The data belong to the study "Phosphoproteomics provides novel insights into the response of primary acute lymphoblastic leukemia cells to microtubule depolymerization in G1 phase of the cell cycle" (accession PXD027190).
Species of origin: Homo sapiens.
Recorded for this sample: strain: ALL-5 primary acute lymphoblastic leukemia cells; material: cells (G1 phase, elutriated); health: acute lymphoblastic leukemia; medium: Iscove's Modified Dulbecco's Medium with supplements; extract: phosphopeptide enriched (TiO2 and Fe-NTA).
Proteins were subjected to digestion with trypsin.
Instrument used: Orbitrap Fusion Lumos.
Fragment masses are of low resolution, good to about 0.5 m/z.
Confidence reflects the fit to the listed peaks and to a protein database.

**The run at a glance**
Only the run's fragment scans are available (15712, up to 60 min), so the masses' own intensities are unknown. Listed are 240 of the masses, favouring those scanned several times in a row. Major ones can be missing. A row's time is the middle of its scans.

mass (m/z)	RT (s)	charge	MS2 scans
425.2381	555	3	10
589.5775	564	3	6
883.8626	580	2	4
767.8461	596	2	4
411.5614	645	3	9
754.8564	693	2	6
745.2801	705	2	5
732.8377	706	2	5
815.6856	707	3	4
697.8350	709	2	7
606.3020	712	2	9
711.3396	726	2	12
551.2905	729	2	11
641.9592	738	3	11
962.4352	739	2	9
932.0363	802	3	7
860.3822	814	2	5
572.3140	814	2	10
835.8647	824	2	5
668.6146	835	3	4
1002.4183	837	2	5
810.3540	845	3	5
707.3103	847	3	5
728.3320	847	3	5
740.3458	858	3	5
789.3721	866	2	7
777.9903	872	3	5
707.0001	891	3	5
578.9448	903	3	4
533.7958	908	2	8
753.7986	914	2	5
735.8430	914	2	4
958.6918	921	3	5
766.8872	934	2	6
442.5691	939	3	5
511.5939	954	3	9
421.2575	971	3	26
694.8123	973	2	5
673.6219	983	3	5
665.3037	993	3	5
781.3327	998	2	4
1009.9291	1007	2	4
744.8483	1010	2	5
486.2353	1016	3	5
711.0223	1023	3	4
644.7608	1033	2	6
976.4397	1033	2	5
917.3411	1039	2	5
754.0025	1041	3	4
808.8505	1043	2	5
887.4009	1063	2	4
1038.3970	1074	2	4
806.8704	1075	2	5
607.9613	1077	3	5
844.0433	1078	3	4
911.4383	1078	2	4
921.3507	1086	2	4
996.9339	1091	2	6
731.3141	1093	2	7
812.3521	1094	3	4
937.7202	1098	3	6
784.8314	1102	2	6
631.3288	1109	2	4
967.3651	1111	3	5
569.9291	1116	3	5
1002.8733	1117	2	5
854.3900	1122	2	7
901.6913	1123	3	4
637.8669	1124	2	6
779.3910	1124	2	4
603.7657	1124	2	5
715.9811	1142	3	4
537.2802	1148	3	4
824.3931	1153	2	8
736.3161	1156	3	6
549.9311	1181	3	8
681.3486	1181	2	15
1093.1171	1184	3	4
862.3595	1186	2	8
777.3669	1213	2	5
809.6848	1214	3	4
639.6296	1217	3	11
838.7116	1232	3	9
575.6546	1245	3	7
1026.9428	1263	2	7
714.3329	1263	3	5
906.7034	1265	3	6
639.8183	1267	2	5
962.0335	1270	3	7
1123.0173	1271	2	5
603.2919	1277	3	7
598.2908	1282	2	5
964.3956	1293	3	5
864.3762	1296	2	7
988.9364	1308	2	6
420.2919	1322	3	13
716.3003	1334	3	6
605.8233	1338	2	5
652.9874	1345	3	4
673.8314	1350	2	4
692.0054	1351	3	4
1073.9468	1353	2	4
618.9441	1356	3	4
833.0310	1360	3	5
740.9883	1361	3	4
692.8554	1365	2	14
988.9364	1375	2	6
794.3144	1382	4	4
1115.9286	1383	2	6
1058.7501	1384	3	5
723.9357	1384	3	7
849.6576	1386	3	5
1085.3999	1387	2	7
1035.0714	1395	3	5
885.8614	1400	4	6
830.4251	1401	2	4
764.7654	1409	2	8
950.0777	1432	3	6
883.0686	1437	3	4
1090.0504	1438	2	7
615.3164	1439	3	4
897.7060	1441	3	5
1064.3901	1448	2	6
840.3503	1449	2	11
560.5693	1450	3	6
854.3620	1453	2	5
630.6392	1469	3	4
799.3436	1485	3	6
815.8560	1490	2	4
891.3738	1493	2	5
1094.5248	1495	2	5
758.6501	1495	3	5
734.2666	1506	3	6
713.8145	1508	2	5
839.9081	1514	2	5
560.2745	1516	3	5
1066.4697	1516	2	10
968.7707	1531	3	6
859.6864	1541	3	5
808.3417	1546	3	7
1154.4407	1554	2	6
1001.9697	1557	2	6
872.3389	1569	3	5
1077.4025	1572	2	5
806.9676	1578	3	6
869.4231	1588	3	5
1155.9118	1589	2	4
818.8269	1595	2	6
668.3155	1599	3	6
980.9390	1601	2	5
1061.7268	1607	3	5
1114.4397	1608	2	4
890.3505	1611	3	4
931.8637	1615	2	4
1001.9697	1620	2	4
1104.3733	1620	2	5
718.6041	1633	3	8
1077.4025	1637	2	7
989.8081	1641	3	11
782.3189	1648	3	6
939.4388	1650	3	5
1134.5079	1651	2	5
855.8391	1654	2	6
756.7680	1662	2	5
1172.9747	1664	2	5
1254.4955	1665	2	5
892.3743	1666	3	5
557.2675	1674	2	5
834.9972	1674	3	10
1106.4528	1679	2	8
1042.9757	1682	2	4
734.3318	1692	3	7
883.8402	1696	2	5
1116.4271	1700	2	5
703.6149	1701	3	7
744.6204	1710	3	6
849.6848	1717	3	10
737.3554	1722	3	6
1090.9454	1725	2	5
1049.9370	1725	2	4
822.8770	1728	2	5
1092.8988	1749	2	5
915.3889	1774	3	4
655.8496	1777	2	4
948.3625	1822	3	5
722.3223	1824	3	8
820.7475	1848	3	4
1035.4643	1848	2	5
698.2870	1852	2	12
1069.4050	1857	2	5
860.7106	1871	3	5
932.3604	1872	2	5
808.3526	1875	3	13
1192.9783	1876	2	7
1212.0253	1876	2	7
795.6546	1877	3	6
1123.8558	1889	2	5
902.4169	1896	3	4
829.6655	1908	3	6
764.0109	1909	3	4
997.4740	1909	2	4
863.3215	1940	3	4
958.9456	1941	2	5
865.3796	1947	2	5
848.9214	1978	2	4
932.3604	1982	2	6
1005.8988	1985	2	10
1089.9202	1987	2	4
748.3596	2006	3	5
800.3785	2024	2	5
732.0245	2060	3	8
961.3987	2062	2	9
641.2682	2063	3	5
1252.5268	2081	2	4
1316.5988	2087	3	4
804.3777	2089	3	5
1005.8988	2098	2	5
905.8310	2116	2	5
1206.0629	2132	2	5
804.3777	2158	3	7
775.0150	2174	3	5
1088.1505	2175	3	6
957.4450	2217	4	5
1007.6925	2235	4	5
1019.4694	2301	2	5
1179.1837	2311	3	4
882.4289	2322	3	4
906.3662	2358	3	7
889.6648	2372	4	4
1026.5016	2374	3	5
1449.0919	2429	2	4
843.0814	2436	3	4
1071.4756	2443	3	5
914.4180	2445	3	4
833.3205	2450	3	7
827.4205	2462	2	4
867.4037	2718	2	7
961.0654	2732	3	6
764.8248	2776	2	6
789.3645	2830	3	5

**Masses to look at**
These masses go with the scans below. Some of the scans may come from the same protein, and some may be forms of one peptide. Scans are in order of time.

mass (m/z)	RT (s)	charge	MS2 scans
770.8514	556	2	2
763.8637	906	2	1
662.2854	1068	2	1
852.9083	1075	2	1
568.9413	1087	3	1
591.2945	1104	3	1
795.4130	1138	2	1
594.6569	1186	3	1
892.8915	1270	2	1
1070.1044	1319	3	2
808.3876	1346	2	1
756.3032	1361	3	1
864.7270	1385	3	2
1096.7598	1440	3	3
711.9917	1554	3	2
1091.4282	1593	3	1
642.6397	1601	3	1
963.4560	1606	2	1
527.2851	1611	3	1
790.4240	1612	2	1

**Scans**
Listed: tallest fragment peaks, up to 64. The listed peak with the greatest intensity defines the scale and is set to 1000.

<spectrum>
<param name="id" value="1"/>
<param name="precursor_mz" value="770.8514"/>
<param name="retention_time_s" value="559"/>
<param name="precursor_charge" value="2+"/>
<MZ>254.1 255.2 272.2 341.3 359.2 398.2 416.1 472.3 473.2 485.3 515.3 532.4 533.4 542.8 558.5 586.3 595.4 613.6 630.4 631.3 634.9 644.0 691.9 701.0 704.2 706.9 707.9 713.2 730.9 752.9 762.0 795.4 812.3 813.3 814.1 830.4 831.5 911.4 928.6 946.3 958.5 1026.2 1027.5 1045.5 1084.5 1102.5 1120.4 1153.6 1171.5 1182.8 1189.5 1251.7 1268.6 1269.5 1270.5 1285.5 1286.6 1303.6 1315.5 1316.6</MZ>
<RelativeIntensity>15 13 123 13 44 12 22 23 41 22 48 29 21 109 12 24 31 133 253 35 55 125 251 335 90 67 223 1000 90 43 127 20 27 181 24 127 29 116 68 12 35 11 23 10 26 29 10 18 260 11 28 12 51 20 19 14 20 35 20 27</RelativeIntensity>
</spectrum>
Fragment assignments: 1171.5 [b9-H3PO4]; 630.4 [b3]; 813.3 [y8-H3PO4]; 762.0 [p-H2O²⁺]; 830.4 [b5]; 272.2 [y2]; 911.4 [y8]; 542.8 [y10-H3PO4²⁺ or b8-H2O²⁺]; 634.9 [b10-H3PO4²⁺]; 1268.6 [b10-H3PO4]; 515.3 [b2]; 359.2 [b1]; 631.3 [b3+i]; 958.5 [b6]; 831.5 [b5+i]; 1102.5 [b8]; 812.3 [b5-H2O]; 586.3 [b9-H3PO4²⁺]; 1027.5 [b7-H2O]; 485.3 [y5-H3PO4]; 254.1 [y2-H2O]; 341.3 [y3-H3PO4]; 398.2 [y4-H3PO4]
Interpretation: [TMT6plex]-ERDAEQSGS[Phospho]PR (prob. 99%)
Source protein: Nuclear factor 1 C-type (NFIC, P08651)

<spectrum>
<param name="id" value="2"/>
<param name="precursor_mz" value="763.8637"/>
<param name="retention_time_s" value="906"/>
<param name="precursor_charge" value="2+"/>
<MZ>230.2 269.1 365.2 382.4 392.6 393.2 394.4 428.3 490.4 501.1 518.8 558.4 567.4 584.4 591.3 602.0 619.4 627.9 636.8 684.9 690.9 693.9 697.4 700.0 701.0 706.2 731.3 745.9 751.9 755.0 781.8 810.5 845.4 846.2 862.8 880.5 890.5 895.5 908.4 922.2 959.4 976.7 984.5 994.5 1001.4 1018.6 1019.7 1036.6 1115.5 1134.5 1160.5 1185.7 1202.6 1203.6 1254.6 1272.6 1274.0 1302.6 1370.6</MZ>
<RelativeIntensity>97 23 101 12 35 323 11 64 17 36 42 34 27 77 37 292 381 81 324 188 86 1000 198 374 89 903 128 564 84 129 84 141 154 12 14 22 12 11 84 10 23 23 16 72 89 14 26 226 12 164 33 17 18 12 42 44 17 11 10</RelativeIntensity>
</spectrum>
Fragment assignments: 619.4 [b3]; 393.2 [b1]; 1036.6 [y9-H3PO4]; 1134.5 [y9]; 845.4 [b5]; 810.5 [y7-H3PO4]; 755.0 [p-H2O²⁺]; 365.2 [a1]; 1001.4 [b6]; 908.4 [y7]; 627.9 [b9-H3PO4²⁺]; 584.4 [y5-H3PO4]; 428.3 [y4-H3PO4]; 518.8 [y9-H3PO4²⁺]; 1254.6 [b9-H3PO4]; 591.3 [a3]; 1185.7 [b8]; 984.5 [b6-NH3]; 846.2 [b5+i]; 394.4 [b1+i]
Interpretation: [TMT6plex]-YPEPERPSS[Phospho]R (prob. 85%); [TMT6plex]-YPEPERPS[Phospho]SR (prob. 15%)
Localization is not certain.
Source protein: Protein transport protein Sec16A (SEC16A, O15027)

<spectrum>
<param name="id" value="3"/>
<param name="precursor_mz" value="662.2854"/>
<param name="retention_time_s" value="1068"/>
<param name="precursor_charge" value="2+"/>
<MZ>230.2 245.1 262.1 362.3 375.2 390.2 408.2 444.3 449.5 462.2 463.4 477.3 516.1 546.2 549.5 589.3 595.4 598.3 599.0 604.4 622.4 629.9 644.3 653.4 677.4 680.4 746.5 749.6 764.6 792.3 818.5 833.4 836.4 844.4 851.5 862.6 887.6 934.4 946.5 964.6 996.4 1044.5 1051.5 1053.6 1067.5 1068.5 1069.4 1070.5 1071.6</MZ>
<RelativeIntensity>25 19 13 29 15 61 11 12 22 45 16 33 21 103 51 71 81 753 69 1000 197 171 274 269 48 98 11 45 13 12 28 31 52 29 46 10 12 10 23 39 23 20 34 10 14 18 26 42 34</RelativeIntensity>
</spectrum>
Fragment assignments: 644.3 [b3]; 653.4 [p-H2O²⁺]; 546.2 [b3-H3PO4]; 680.4 [y6]; 390.2 [b1]; 836.4 [y8-H3PO4]; 549.5 [y5]; 677.4 [b4-H3PO4]; 851.5 [b6-H3PO4]; 462.2 [y4]; 964.6 [b7-H3PO4]; 1051.5 [b8-H3PO4]; 477.3 [b2]; 844.4 [b5-H2O]; 362.3 [a1]; 1044.5 [b7-H2O]; 463.4 [y4+i]; 444.3 [y4-H2O]
Interpretation: [TMT6plex]-C[Carbamidomethyl]SS[Phospho]MSSLSR (prob. 95%)
Source protein: Protein transport protein Sec16A (SEC16A, O15027)

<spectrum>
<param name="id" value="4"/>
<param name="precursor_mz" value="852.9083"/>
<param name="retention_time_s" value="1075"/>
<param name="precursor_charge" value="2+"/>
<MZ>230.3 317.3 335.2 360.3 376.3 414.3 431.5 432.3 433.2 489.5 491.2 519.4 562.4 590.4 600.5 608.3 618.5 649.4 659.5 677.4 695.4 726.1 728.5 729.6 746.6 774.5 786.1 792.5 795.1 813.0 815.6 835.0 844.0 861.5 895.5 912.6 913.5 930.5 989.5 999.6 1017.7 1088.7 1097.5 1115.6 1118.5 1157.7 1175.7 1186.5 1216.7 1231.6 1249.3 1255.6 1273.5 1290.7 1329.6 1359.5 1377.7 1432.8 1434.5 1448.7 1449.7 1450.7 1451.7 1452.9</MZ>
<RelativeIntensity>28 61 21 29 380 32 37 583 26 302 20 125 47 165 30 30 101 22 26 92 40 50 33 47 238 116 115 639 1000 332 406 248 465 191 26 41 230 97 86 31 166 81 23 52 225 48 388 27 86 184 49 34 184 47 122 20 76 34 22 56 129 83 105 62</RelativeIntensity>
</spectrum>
Fragment assignments: 792.5 [b6]; 432.3 [b2]; 844.0 [p-H2O²⁺]; 815.6 [y5-H3PO4]; 1175.7 [y9-H3PO4]; 376.3 [y1]; 489.5 [y2]; 746.6 [y4]; 913.5 [y5]; 1118.5 [b9-H3PO4]; 861.5 [b7-H3PO4]; 1273.5 [y9]; 1231.6 [b10-H3PO4]; 1017.7 [y7-H3PO4]; 590.4 [b4]; 519.4 [b3]; 1329.6 [b10]; 774.5 [b6-H2O]; 618.5 [y3]; 930.5 [y6-H3PO4]; 677.4 [b5]; 989.5 [b8-H3PO4]; 1216.7 [b9]; 1088.7 [y8-H3PO4]; 317.3 [b1]; 1115.6 [y7]; 729.6 [y4-NH3]; 1290.7 [y10-H3PO4]; 562.4 [a4]; 1255.6 [y9-H2O]; 728.5 [y4-H2O]; 414.3 [b2-H2O]; 600.5 [y3-H2O]; 1186.5 [y8]; 895.5 [y5-H2O]; 659.5 [b5-H2O]; 433.2 [b2+i]; 649.4 [a5]; 491.2 [a3]
Interpretation: [TMT6plex]-SDSASDS[Phospho]QEIK[TMT6plex] (prob. 99%)
Source protein: Glycylpeptide N-tetradecanoyltransferase 2 (NMT2, O60551)

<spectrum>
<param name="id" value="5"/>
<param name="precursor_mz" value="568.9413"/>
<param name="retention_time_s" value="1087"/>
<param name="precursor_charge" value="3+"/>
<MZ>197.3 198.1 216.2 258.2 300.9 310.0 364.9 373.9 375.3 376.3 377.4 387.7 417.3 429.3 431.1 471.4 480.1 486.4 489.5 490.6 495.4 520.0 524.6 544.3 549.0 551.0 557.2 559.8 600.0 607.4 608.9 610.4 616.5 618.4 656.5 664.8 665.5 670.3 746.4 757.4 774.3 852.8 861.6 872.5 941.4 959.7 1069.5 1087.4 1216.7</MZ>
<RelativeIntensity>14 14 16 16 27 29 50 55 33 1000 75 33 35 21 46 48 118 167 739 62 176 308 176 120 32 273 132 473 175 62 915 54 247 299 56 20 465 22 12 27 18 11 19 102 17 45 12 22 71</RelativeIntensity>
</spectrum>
Same neutral mass as scan 4, at another charge and at about the same time. A modification may sit on another residue here, which would move the fragments between the two sites. Shared peaks include scan 4's b9, y1, y2 and y3.
Fragment assignments: 376.3 [y1]; 608.9 [b9²⁺]; 489.5 [y2]; 559.8 [b9-H3PO4²⁺]; 665.5 [b10²⁺]; 618.4 [y3]; 616.5 [b10-H3PO4²⁺]; 495.4 [b8-H3PO4²⁺]; 600.0 [b9-H2O²⁺]; 544.3 [b8²⁺]; 480.1 [b7²⁺]; 872.5 [b6]; 377.4 [y1+i]; 1216.7 [b9]; 490.6 [y2+i]; 656.5 [b10-H2O²⁺]; 373.9 [y4²⁺]; 417.3 [y5²⁺]; 387.7 [b6-H3PO4²⁺]; 310.0 [y3²⁺]; 757.4 [b5]; 670.3 [b4]; 1087.4 [b8]; 861.6 [b7-H3PO4]; 774.3 [b6-H3PO4]
Interpretation: [TMT6plex]-SDS[Phospho]ASDSQEIK[TMT6plex] (prob. 60%); [TMT6plex]-S[Phospho]DSASDSQEIK[TMT6plex] (prob. 30%); [TMT6plex]-SDSAS[Phospho]DSQEIK[TMT6plex] (prob. 10%)
Localization is not certain.
Source protein: Glycylpeptide N-tetradecanoyltransferase 2 (NMT2, O60551)

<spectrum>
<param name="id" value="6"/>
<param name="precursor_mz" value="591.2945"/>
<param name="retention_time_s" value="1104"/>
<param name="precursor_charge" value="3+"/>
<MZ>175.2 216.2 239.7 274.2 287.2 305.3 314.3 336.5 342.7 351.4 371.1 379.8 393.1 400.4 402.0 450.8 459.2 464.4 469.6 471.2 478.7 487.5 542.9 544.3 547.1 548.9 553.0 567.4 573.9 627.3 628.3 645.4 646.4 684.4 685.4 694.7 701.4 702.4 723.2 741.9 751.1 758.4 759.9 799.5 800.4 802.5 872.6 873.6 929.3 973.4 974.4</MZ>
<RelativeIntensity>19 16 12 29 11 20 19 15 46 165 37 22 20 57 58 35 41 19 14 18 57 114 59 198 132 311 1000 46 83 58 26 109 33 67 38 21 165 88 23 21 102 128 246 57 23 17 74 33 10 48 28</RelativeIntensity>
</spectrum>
Fragment assignments: 701.4 [y6-H2O]; 758.4 [b6]; 645.4 [b5]; 702.4 [y6-H2O+i]; 872.6 [b7]; 627.3 [b5-H2O]; 799.5 [b13²⁺]; 450.8 [y7²⁺]; 873.6 [b7+i]; 646.4 [b5+i]; 628.3 [b5-H2O+i]; 802.5 [y7-H3PO4]
Interpretation: [TMT6plex]-GPSSSLNT[Phospho]PGSFRR (prob. 50%); [TMT6plex]-GPSSSLNTPGS[Phospho]FRR (prob. 45%)
Localization is not certain.
Source protein: Nuclear distribution protein nudE homolog 1 (NDE1, Q9NXR1)

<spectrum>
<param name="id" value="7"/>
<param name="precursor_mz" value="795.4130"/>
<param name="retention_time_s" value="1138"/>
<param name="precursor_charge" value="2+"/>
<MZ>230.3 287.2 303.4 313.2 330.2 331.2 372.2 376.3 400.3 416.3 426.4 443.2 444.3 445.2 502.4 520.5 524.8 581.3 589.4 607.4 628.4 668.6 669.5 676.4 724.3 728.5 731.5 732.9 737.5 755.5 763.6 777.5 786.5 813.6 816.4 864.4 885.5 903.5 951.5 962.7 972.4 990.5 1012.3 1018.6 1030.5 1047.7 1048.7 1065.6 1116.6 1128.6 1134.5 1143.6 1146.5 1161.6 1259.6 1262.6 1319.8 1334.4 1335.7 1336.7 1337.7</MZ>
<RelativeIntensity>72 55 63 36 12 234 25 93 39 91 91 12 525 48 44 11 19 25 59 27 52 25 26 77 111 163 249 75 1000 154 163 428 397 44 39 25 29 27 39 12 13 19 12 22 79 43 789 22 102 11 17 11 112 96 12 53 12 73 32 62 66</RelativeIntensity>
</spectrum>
Fragment assignments: 1048.7 [y9-H3PO4]; 444.3 [b2]; 786.5 [p-H2O²⁺]; 331.2 [b1]; 763.6 [y6-H3PO4]; 1146.5 [y9]; 1116.6 [b10-H3PO4]; 1161.6 [y10-H3PO4]; 376.3 [y1]; 426.4 [b2-H2O]; 416.3 [a2]; 676.4 [y5-H3PO4]; 303.4 [a1]; 589.4 [y4-H3PO4]; 628.4 [b4]; 502.4 [y3-H3PO4]; 1047.7 [b9]; 951.5 [y8-H3PO4]; 816.4 [b6]; 885.5 [b7-H2O]; 903.5 [b7]; 864.4 [y7-H3PO4]; 581.3 [y10-H3PO4²⁺]; 990.5 [b8]
Interpretation: [TMT6plex]-TLPSTSSSGS[Phospho]K[TMT6plex] (prob. 95%)
Source protein: Nuclear factor 1 C-type (NFIC, P08651)

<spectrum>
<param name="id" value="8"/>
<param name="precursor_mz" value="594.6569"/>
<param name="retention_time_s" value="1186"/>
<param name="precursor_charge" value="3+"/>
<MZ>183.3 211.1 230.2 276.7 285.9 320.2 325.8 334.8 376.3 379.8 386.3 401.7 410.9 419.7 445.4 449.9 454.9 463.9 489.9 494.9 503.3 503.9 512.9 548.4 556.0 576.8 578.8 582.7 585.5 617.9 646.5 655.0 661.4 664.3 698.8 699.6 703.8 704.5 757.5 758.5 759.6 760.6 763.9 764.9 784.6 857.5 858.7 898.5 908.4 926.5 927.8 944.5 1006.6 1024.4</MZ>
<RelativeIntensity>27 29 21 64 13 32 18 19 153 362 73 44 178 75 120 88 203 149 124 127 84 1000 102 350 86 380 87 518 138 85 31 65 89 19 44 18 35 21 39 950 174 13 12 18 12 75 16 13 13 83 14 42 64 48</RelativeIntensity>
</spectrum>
Fragment assignments: 503.9 [b7-H2O²⁺]; 758.5 [y5]; 379.8 [y5²⁺]; 548.4 [y3]; 759.6 [y5+i]; 376.3 [y1]; 512.9 [b7²⁺]; 661.4 [y4]; 617.9 [b9²⁺]; 926.5 [b7-H3PO4 or y7-H2O]; 419.7 [b5²⁺]; 857.5 [y6]; 386.3 [b1]; 655.0 [b11-H3PO4²⁺]; 276.7 [b3-H3PO4²⁺]; 1006.6 [b7-H2O]; 1024.4 [b7]; 698.8 [y11²⁺]; 944.5 [y7]; 703.8 [b11²⁺]; 320.2 [b4-H3PO4²⁺]; 646.5 [b10²⁺]; 858.7 [y6+i]
Interpretation: [TMT6plex]-RPS[Phospho]STSVPLGDK[TMT6plex] (prob. 90%); [TMT6plex]-RPSS[Phospho]TSVPLGDK[TMT6plex] (prob. 10%)
Localization is not certain.
Source protein: Nuclear distribution protein nudE homolog 1 (NDE1, Q9NXR1)

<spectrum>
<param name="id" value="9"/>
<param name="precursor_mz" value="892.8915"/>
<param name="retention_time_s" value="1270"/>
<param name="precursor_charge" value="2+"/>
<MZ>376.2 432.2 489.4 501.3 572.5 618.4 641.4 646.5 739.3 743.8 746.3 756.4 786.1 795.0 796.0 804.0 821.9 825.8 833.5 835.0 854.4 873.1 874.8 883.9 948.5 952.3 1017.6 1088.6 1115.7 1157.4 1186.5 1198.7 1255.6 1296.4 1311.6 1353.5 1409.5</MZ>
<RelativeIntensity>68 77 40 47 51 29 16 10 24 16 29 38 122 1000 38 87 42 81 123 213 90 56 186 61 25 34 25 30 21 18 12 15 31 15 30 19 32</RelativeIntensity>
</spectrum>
Compared with scan 4, this peptide measures about 79.97 Da heavier. The peaks in common include that scan's b2, y1, y2, y3, y4 and y7. Moved by the same mass: scan 4's b9 to 1296.4, b10 to 1409.5, y9 to 1353.5.
Fragment assignments: 833.5 [y5]; 854.4 [b6-H3PO4]; 432.2 [b2]; 376.2 [y1]; 883.9 [p-H2O²⁺]; 501.3 [b3-H3PO4]; 489.4 [y2]; 952.3 [b6]; 1409.5 [b10]; 1255.6 [y9-H3PO4]; 1311.6 [b10-H3PO4]; 1088.6 [y8-H3PO4]; 746.3 [y4]; 618.4 [y3]; 1017.6 [y7-H3PO4]; 948.5 [y6]; 739.3 [b5-H3PO4]; 1115.7 [y7]; 1353.5 [y9]; 1296.4 [b9]
Interpretation: [TMT6plex]-SDS[Phospho]AS[Phospho]DSQEIK[TMT6plex] (prob. 95%)
Source protein: Glycylpeptide N-tetradecanoyltransferase 2 (NMT2, O60551)

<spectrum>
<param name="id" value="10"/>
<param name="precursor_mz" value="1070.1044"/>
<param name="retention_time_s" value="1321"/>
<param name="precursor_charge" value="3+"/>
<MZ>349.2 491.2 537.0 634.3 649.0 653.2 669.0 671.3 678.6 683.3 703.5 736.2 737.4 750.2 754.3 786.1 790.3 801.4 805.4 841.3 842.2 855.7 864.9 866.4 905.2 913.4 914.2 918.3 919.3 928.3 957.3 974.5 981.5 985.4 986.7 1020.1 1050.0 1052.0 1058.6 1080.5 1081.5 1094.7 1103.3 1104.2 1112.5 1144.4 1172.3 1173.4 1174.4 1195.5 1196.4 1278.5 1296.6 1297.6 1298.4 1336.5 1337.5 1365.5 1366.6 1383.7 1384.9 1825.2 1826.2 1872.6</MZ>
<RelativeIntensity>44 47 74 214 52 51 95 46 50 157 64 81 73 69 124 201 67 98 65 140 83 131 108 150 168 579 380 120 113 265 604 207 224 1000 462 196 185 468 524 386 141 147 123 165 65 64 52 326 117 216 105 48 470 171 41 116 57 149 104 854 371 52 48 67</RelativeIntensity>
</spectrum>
Fragment assignments: 985.4 [y9]; 1383.7 [b11]; 957.3 [y18²⁺]; 913.4 [y17²⁺]; 1296.6 [b10]; 1080.5 [b8]; 1384.9 [b11+i]; 1173.4 [y11]; 981.5 [b7]; 1195.5 [b9]; 634.3 [y6]; 974.5 [y10-H3PO4]; 1297.6 [b10+i]; 866.4 [b6]; 1365.5 [b11-H2O or y25-H2O²⁺]; 1081.5 [b8+i]; 1174.4 [y11+i]; 1336.5 [y12 or b23²⁺]; 864.9 [y16²⁺]; 1196.4 [b9+i]; 801.4 [y7]; 669.0 [y12²⁺]; 537.0 [y10²⁺]; 750.2 [y13²⁺]; 790.3 [y8-H3PO4]; 1112.5 [b19²⁺]; 703.5 [y7-H3PO4]; 649.0 [b10²⁺]; 1172.3 [y22²⁺]; 491.2 [b7²⁺]; 349.2 [y3]
Interpretation: [TMT6plex]-SGSM[Oxidation]EEDVDTSPGGDYYTSPSS[Phospho]PTSSSR (prob. 90%)
Source protein: Nuclear factor 1 C-type (NFIC, P08651)

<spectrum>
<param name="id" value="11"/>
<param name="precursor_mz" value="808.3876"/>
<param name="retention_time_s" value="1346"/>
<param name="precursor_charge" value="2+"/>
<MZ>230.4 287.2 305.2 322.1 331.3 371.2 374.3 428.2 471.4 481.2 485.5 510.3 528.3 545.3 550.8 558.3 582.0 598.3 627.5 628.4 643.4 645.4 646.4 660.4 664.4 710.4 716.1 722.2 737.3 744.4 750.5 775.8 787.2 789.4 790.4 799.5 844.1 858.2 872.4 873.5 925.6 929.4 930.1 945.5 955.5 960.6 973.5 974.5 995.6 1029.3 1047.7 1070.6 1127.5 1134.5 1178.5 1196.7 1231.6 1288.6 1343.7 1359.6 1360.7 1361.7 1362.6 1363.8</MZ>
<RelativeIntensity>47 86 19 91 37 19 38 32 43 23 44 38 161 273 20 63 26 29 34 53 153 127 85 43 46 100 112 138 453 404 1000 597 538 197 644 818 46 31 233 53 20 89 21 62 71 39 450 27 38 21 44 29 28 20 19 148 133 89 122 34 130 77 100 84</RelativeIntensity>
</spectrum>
Fragment assignments: 799.5 [p-H2O²⁺]; 973.5 [b8]; 744.4 [y6]; 545.3 [y5-H3PO4]; 872.4 [b7]; 528.3 [y4-H2O]; 643.4 [y5]; 1196.7 [b11-H3PO4]; 1231.6 [y12-H3PO4]; 645.4 [b5]; 1343.7 [b12-H3PO4]; 322.1 [y2]; 287.2 [b1]; 955.5 [b8-H2O]; 558.3 [b4]; 945.5 [a8]; 1047.7 [y10-H3PO4]; 471.4 [b3]; 960.6 [y9-H3PO4]; 627.5 [b5-H2O]; 858.2 [y7]; 1070.6 [b9]; 974.5 [b8+i]; 1134.5 [y11-H3PO4]; 305.2 [y2-NH3]
Interpretation: [TMT6plex]-GPSSSLNTPGS[Phospho]FR (prob. 99%)
Source protein: Nuclear distribution protein nudE homolog 1 (NDE1, Q9NXR1)

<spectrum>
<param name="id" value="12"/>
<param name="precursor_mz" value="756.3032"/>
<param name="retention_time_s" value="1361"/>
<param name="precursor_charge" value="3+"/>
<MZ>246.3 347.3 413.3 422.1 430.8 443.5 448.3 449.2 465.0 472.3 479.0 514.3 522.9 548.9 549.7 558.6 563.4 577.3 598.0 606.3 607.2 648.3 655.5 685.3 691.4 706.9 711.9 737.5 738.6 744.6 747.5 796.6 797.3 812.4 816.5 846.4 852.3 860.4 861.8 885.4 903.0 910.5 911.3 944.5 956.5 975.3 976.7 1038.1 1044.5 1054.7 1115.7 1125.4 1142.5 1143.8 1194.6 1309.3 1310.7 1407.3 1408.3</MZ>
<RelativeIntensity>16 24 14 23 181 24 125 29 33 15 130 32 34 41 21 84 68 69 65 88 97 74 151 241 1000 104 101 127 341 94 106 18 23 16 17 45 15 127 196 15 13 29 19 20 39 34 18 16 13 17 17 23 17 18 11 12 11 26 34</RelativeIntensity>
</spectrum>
Fragment assignments: 861.8 [b14-H3PO4²⁺]; 430.8 [y8²⁺]; 655.5 [b10-H3PO4²⁺]; 479.0 [b7-H3PO4²⁺ or y9-H2O²⁺]; 860.4 [y8]; 448.3 [y4]; 607.2 [y11²⁺]; 558.6 [y11-H3PO4²⁺]; 648.3 [y6]; 577.3 [y5]; 956.5 [b7-H3PO4]; 975.3 [y9]; 522.9 [y10-H3PO4²⁺]; 910.5 [b14²⁺]; 449.2 [y4+i]; 1407.3 [b10]; 347.3 [y3]; 1142.5 [y10]; 885.4 [b6-H3PO4]; 1044.5 [y10-H3PO4]; 1194.6 [b9-H3PO4]
Interpretation: [TMT6plex]-LEDNDS[Phospho]AAS[Phospho]DPDAETTAR (prob. 99%)
Source protein: Centrosomal protein of 41 kDa (CEP41, Q9BYV8)

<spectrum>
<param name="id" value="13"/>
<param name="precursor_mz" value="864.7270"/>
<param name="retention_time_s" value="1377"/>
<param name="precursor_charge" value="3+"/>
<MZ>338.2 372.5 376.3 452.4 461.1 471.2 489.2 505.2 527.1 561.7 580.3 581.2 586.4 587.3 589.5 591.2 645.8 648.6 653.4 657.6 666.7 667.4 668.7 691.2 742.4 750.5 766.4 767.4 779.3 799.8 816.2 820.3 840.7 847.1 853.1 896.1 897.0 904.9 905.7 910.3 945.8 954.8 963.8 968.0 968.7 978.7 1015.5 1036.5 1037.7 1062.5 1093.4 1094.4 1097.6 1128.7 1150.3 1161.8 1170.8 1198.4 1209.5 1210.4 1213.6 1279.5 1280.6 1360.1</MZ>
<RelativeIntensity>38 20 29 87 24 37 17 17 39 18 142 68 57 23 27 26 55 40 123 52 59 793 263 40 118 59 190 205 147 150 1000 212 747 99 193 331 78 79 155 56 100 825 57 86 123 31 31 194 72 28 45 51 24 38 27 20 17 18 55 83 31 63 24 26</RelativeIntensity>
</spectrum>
Fragment assignments: 954.8 [b16-H2O²⁺]; 667.4 [y5]; 840.7 [b5]; 1036.5 [b7]; 766.4 [y6]; 779.3 [y14²⁺]; 580.3 [y4]; 968.7 [y8]; 742.4 [b5-H3PO4]; 452.4 [y3]; 581.2 [y4+i]; 1279.5 [b10]; 750.5 [y13²⁺]; 586.4 [b3]; 963.8 [b16²⁺]; 657.6 [y11²⁺]; 1093.4 [b8]; 691.2 [b11²⁺]; 338.2 [y2]; 1097.6 [y9]; 1280.6 [b10+i]; 587.3 [b3+i]
Interpretation: [TMT6plex]-QIDSS[Phospho]PVGGETDETTVSQNYR (prob. 75%); [TMT6plex]-QIDS[Phospho]SPVGGETDETTVSQNYR (prob. 20%)
Localization is not certain.
Source protein: Protein transport protein Sec16A (SEC16A, O15027)

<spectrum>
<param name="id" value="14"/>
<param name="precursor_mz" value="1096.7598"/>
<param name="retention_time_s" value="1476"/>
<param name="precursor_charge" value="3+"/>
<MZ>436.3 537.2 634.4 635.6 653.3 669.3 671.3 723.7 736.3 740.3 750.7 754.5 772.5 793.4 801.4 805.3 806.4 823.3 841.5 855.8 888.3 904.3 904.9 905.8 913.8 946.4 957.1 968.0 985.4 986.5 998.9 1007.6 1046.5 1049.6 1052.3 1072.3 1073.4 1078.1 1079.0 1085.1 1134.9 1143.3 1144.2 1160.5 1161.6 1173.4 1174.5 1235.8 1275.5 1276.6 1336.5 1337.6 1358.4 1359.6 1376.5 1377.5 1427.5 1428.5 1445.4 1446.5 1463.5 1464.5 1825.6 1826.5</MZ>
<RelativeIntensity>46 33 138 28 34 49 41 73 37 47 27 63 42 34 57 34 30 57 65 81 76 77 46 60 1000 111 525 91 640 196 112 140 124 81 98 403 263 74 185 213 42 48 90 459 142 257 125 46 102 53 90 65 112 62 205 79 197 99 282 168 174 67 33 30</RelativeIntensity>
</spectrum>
Fragment assignments: 913.8 [y17²⁺]; 985.4 [y9]; 957.1 [y18²⁺]; 1160.5 [b8]; 1072.3 [y10]; 1445.4 [b11-H2O]; 1073.4 [y10+i]; 1173.4 [y11]; 1376.5 [b10 or b23²⁺]; 1427.5 [b24²⁺]; 986.5 [y9+i]; 1463.5 [b11]; 1446.5 [b11-H2O+i]; 1161.6 [b8+i]; 1007.6 [y19²⁺]; 634.4 [y6]; 1174.5 [y11+i]; 1358.4 [b10-H2O]; 946.4 [b6]; 1275.5 [b9]; 968.0 [b16-H2O²⁺]; 1336.5 [y12]; 855.8 [y16-H2O²⁺]; 1049.6 [b17-H2O²⁺]; 888.3 [y8]; 1464.5 [b11+i]; 1337.6 [y12+i]; 1359.6 [b10-H2O+i]; 801.4 [y7]; 1276.6 [b9+i]; 1825.6 [y17]; 537.2 [y5]; 1826.5 [y17+i]
Interpretation: [TMT6plex]-S[Phospho]GSM[Oxidation]EEDVDTSPGGDYYTSPSS[Phospho]PTSSSR (prob. 45%); [TMT6plex]-SGS[Phospho]M[Oxidation]EEDVDTSPGGDYYTSPSS[Phospho]PTSSSR (prob. 45%)
Localization is not certain.
Source protein: Nuclear factor 1 C-type (NFIC, P08651)

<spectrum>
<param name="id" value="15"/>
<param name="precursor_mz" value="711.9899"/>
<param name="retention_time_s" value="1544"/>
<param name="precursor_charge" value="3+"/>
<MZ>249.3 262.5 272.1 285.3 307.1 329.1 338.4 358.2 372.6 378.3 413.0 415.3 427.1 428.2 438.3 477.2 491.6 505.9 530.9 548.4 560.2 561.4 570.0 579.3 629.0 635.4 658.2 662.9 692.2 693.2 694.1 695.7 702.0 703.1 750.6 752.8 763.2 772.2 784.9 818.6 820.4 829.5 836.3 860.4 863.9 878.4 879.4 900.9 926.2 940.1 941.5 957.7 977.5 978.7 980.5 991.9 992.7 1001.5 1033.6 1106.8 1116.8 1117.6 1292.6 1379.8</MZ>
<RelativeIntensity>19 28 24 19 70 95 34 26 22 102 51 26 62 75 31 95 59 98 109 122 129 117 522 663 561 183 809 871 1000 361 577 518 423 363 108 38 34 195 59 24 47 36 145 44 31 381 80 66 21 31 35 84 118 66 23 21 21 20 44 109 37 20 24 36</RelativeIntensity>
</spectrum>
Fragment assignments: 692.2 [y7]; 579.3 [b7²⁺]; 629.0 [b8²⁺]; 878.4 [y8]; 693.2 [y7+i]; 635.4 [y6]; 548.4 [y5]; 977.5 [y9]; 1106.8 [y10]; 750.6 [b10²⁺]; 378.3 [b4²⁺]; 505.9 [b6-H2O²⁺]; 477.2 [y4]; 329.1 [b4-H3PO4²⁺]; 879.4 [y8+i]; 784.9 [b11-H2O²⁺]; 820.4 [b12-H2O²⁺]; 860.4 [y8-H2O]; 829.5 [b12²⁺]; 1379.8 [y12]; 863.9 [b13-H2O²⁺]; 358.2 [a1]; 1292.6 [y11]; 980.5 [b15²⁺]; 372.6 [b5-H3PO4²⁺]
Interpretation: [TMT6plex]-RS[Phospho]SDSWEVWGSASTNR (prob. 40%); [TMT6plex]-RSS[Phospho]DSWEVWGSASTNR (prob. 35%); [TMT6plex]-RSSDS[Phospho]WEVWGSASTNR (prob. 20%)
Localization is not certain.
Source protein: ADP-ribosylation factor GTPase-activating protein 1 (ARFGAP1, Q8N6T3)

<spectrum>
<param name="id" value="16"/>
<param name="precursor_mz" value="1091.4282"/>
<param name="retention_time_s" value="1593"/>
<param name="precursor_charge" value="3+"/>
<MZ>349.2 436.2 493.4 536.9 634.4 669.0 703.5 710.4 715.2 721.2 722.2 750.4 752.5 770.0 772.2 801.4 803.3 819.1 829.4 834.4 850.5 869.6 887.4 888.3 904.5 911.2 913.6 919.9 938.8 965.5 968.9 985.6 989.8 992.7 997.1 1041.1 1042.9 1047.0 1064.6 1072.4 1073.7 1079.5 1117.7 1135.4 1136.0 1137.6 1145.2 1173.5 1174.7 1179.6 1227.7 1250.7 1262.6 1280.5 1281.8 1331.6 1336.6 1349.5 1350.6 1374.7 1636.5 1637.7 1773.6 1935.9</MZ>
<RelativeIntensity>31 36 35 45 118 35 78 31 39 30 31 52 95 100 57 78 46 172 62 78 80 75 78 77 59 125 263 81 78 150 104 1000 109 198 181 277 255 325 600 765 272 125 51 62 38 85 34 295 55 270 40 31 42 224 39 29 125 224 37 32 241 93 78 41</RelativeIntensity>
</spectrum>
Compared with scan 10, the neutral mass is about 63.97 Da heavier. Shared peaks include that scan's y6, y7, y9, y10²⁺, y11, y12²⁺, y13²⁺ and y17²⁺.
Fragment assignments: 985.6 [y9]; 1072.4 [y10]; 1064.6 [b8]; 1047.0 [y19²⁺]; 1173.5 [y11]; 1179.6 [b9]; 913.6 [y17²⁺]; 1280.5 [b10]; 1349.5 [b11-H3PO4]; 997.1 [y18²⁺]; 965.5 [b7]; 1336.6 [y12]; 634.4 [y6]; 968.9 [b16²⁺]; 752.5 [b13-H3PO4²⁺]; 919.9 [b16-H3PO4²⁺]; 850.5 [b6]; 1773.6 [b15]; 801.4 [y7]; 904.5 [y17-H2O²⁺]; 750.4 [y13²⁺]; 536.9 [y10²⁺]; 1262.6 [b10-H2O]; 1350.6 [b11-H3PO4+i]; 436.2 [y4]; 493.4 [y9²⁺]; 669.0 [y12²⁺]; 349.2 [y3]; 721.2 [b5]
Interpretation: [TMT6plex]-SGSMEEDVDTS[Phospho]PGGDYYTSPSS[Phospho]PTSSSR (prob. 80%); [TMT6plex]-SGSMEEDVDTS[Phospho]PGGDYYTSPS[Phospho]SPTSSSR (prob. 5%); another sequence or form (prob. 15%)
Localization is not certain.
Source protein: Nuclear factor 1 C-type (NFIC, P08651)

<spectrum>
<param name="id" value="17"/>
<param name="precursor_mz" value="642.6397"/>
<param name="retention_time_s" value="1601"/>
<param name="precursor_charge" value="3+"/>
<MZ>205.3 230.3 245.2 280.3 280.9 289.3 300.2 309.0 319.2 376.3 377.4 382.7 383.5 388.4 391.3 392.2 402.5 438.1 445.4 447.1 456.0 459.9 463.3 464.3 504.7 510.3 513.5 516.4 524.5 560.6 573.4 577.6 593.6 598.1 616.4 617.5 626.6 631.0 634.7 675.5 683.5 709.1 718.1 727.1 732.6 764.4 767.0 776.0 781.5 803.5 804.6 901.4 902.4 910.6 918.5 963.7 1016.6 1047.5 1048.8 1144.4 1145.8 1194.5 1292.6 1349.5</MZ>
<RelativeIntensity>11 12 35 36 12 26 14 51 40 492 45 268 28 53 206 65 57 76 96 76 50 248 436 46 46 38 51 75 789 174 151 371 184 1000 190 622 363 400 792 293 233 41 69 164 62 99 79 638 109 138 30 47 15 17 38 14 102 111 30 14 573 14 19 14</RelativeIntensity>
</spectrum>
Fragment assignments: 598.1 [b10-H3PO4²⁺]; 634.7 [y4]; 524.5 [b9-H3PO4²⁺]; 776.0 [b13²⁺]; 617.5 [y4-NH3]; 1145.8 [b9]; 376.3 [y1]; 463.3 [y2]; 577.6 [y3]; 626.6 [b11-H3PO4²⁺]; 675.5 [b11²⁺]; 459.9 [b8-H3PO4²⁺]; 683.5 [b12-H3PO4²⁺]; 391.3 [y5²⁺]; 616.4 [y4-H2O]; 560.6 [y3-NH3]; 727.1 [b13-H3PO4²⁺]; 573.4 [b9²⁺]; 803.5 [b7-H3PO4]; 1047.5 [b9-H3PO4]; 781.5 [y5]; 1016.6 [b8]; 764.4 [y5-NH3]; 445.4 [b3]; 767.0 [b13-H2O²⁺]; 516.4 [b4]; 402.5 [b7-H3PO4²⁺]; 388.4 [b2]; 513.5 [y7²⁺]; 456.0 [y6²⁺]; 901.4 [b7]; 464.3 [y2+i]; 377.4 [y1+i]; 918.5 [b8-H3PO4]; 804.6 [b7-H3PO4+i]; 289.3 [y3²⁺]; 1292.6 [b10]; 910.6 [y6]; 902.4 [b7+i]; 1194.5 [b10-H3PO4]
Interpretation: [TMT6plex]-GTGAAS[Phospho]FDEFGNSK[TMT6plex] (prob. 98%)
Source protein: Transcription initiation factor IIB (GTF2B, Q00403)

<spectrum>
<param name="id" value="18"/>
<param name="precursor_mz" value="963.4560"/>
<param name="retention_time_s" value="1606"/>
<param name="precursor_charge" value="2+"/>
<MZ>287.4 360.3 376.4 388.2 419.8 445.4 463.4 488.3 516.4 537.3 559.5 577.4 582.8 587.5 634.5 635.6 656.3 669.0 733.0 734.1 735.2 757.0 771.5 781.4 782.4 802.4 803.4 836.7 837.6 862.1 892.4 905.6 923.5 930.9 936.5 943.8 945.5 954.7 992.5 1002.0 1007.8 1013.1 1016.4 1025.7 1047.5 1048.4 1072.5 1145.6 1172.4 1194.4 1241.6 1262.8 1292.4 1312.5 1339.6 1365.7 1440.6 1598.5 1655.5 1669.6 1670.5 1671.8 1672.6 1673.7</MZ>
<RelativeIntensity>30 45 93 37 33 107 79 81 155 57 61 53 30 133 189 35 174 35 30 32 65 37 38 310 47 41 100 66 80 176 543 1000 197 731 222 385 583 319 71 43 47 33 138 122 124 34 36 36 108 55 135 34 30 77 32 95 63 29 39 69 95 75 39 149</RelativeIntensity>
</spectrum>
The same neutral mass as scan 17, in a different charge state and at about the same time. Shared peaks include that scan's b8, b9, b10, y1, y2, y3, y4 and y5.
Fragment assignments: 954.7 [p-H2O²⁺]; 781.4 [y5]; 634.5 [y4]; 656.3 [b6-H3PO4]; 516.4 [b4]; 1016.4 [b8]; 1241.6 [y9-H3PO4]; 587.5 [b5]; 1047.5 [b9-H3PO4]; 1025.7 [y7]; 1172.4 [y8]; 445.4 [b3]; 803.4 [b7-H3PO4]; 1365.7 [b12-H3PO4]; 376.4 [y1]; 488.3 [a4]; 463.4 [y2]; 577.4 [y3]; 782.4 [y5+i]; 360.3 [a2]; 771.5 [y13-H3PO4²⁺]; 388.2 [b2]; 1145.6 [b9]; 635.6 [y4+i]; 1048.4 [b9-H3PO4+i]; 1339.6 [y9]; 1292.4 [b10]; 287.4 [b1]
Interpretation: [TMT6plex]-GTGAAS[Phospho]FDEFGNSK[TMT6plex] (prob. 99%)
Source protein: Transcription initiation factor IIB (GTF2B, Q00403)

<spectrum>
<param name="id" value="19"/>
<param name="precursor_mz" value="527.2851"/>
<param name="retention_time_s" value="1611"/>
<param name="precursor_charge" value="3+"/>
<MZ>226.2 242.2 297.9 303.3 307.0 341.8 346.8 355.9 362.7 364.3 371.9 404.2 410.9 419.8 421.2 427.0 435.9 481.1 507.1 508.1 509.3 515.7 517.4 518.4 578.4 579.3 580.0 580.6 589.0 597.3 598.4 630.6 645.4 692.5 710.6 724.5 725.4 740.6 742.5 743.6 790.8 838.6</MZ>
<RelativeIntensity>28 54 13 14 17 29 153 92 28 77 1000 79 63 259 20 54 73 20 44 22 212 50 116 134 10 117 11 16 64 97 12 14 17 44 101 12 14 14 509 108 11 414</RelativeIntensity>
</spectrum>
Fragment assignments: 371.9 [y6²⁺]; 742.5 [y6]; 838.6 [b5]; 579.3 [b3-H2O]; 517.4 [y4]; 743.6 [y6+i]; 710.6 [b4]; 597.3 [b3]; 355.9 [b4²⁺]; 404.2 [y3]; 435.9 [y7²⁺]; 589.0 [b8²⁺]; 410.9 [b5-H2O²⁺]; 362.7 [y6-H2O²⁺]; 645.4 [y5]; 740.6 [b5-H3PO4]; 598.4 [b3+i]
Interpretation: [TMT6plex]-S[Phospho]LSLQPQLTQR (prob. 85%); [TMT6plex]-SLS[Phospho]LQPQLTQR (prob. 15%)
Localization is not certain.
Source protein: Thromboxane A2 receptor (TBXA2R, P21731)

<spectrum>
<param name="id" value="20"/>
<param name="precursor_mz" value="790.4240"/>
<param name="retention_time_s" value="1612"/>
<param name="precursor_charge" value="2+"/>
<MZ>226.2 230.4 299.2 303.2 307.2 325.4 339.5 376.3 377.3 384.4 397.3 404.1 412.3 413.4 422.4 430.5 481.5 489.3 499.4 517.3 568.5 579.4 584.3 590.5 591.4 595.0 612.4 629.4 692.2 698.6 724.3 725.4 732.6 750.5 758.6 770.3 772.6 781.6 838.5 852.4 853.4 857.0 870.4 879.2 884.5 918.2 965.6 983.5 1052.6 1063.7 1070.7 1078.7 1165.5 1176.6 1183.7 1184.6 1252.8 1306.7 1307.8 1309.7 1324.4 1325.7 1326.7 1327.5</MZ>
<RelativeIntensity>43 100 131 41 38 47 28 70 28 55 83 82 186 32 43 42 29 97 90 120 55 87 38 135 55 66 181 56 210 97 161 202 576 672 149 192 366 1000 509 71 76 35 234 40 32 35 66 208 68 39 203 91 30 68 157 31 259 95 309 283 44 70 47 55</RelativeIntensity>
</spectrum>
Same neutral mass as scan 19, in a different charge state and at about the same time. Shared peaks include scan 19's b5, y3 and y4.
Fragment assignments: 781.6 [p-H2O²⁺]; 838.5 [b5]; 1307.8 [b10-H3PO4]; 870.4 [y7]; 983.5 [y8]; 1070.7 [y9]; 725.4 [y6-NH3]; 412.3 [b2-H3PO4]; 612.4 [b4-H3PO4]; 1183.7 [y10]; 517.3 [y4]; 1078.7 [b8-H3PO4]; 499.4 [b3-H3PO4 or y4-H2O]; 579.4 [b3-H2O]; 397.3 [b1]; 404.1 [y3]; 853.4 [y7-NH3]; 852.4 [y7-H2O]; 1052.6 [y9-H2O]; 1176.6 [b8]; 303.2 [y2]; 413.4 [b2-H3PO4+i]; 1184.6 [y10+i]
Interpretation: [TMT6plex]-S[Phospho]LSLQPQLTQR (prob. 99%)
Source protein: Thromboxane A2 receptor (TBXA2R, P21731)

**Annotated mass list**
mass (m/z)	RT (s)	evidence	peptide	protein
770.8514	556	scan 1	[TMT6plex]-ERDAEQSGS[Phospho]PR	NFIC
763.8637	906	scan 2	[TMT6plex]-YPEPERPSS[Phospho]R (site uncertain)	SEC16A
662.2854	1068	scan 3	[TMT6plex]-C[Carbamidomethyl]SS[Phospho]MSSLSR	SEC16A
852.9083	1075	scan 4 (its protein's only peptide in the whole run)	[TMT6plex]-SDSASDS[Phospho]QEIK[TMT6plex]	NMT2 (rests on one peptide)
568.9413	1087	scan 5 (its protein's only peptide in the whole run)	[TMT6plex]-SDS[Phospho]ASDSQEIK[TMT6plex] (site uncertain)	NMT2 (rests on one peptide)
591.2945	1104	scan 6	[TMT6plex]-GPSSSLNT[Phospho]PGSFRR (site uncertain)	NDE1
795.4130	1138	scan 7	[TMT6plex]-TLPSTSSSGS[Phospho]K[TMT6plex]	NFIC
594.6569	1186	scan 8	[TMT6plex]-RPS[Phospho]STSVPLGDK[TMT6plex] (site uncertain)	NDE1
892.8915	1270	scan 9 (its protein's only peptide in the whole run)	[TMT6plex]-SDS[Phospho]AS[Phospho]DSQEIK[TMT6plex]	NMT2 (rests on one peptide)
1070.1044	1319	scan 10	[TMT6plex]-SGSM[Oxidation]EEDVDTSPGGDYYTSPSS[Phospho]PTSSSR	NFIC
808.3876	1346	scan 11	[TMT6plex]-GPSSSLNTPGS[Phospho]FR	NDE1
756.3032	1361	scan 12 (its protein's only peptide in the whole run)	[TMT6plex]-LEDNDS[Phospho]AAS[Phospho]DPDAETTAR	CEP41 (rests on one peptide)
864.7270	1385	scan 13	[TMT6plex]-QIDSS[Phospho]PVGGETDETTVSQNYR (site uncertain)	SEC16A
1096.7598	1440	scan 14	[TMT6plex]-S[Phospho]GSM[Oxidation]EEDVDTSPGGDYYTSPSS[Phospho]PTSSSR (site uncertain)	NFIC
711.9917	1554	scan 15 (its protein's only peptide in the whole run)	[TMT6plex]-RS[Phospho]SDSWEVWGSASTNR (site uncertain)	ARFGAP1 (rests on one peptide)
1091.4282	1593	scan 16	[TMT6plex]-SGSMEEDVDTS[Phospho]PGGDYYTSPSS[Phospho]PTSSSR (site uncertain)	NFIC
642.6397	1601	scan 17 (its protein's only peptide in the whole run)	[TMT6plex]-GTGAAS[Phospho]FDEFGNSK[TMT6plex]	GTF2B (rests on one peptide)
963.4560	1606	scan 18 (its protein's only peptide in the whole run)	[TMT6plex]-GTGAAS[Phospho]FDEFGNSK[TMT6plex]	GTF2B (rests on one peptide)
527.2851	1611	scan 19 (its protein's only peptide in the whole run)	[TMT6plex]-S[Phospho]LSLQPQLTQR (site uncertain)	TBXA2R (rests on one peptide)
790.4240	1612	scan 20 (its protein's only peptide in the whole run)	[TMT6plex]-S[Phospho]LSLQPQLTQR	TBXA2R (rests on one peptide)

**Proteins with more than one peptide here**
- Scans 1, 7, 10, 14 and 16: 3 peptides of Nuclear factor 1 C-type (NFIC, P08651). These scans cover residues 186-196, 270-280 and 284-311 of its 508 residues.
- Scans 2, 3 and 13: 3 peptides of Protein transport protein Sec16A (SEC16A, O15027). These scans cover residues 565-585, 1215-1224 and 2293-2301 of its 2357 residues.
- Scans 6, 8 and 11: 3 peptides of Nuclear distribution protein nudE homolog 1 (NDE1, Q9NXR1). These scans cover residues 221-234 and 304-315 of its 335 residues.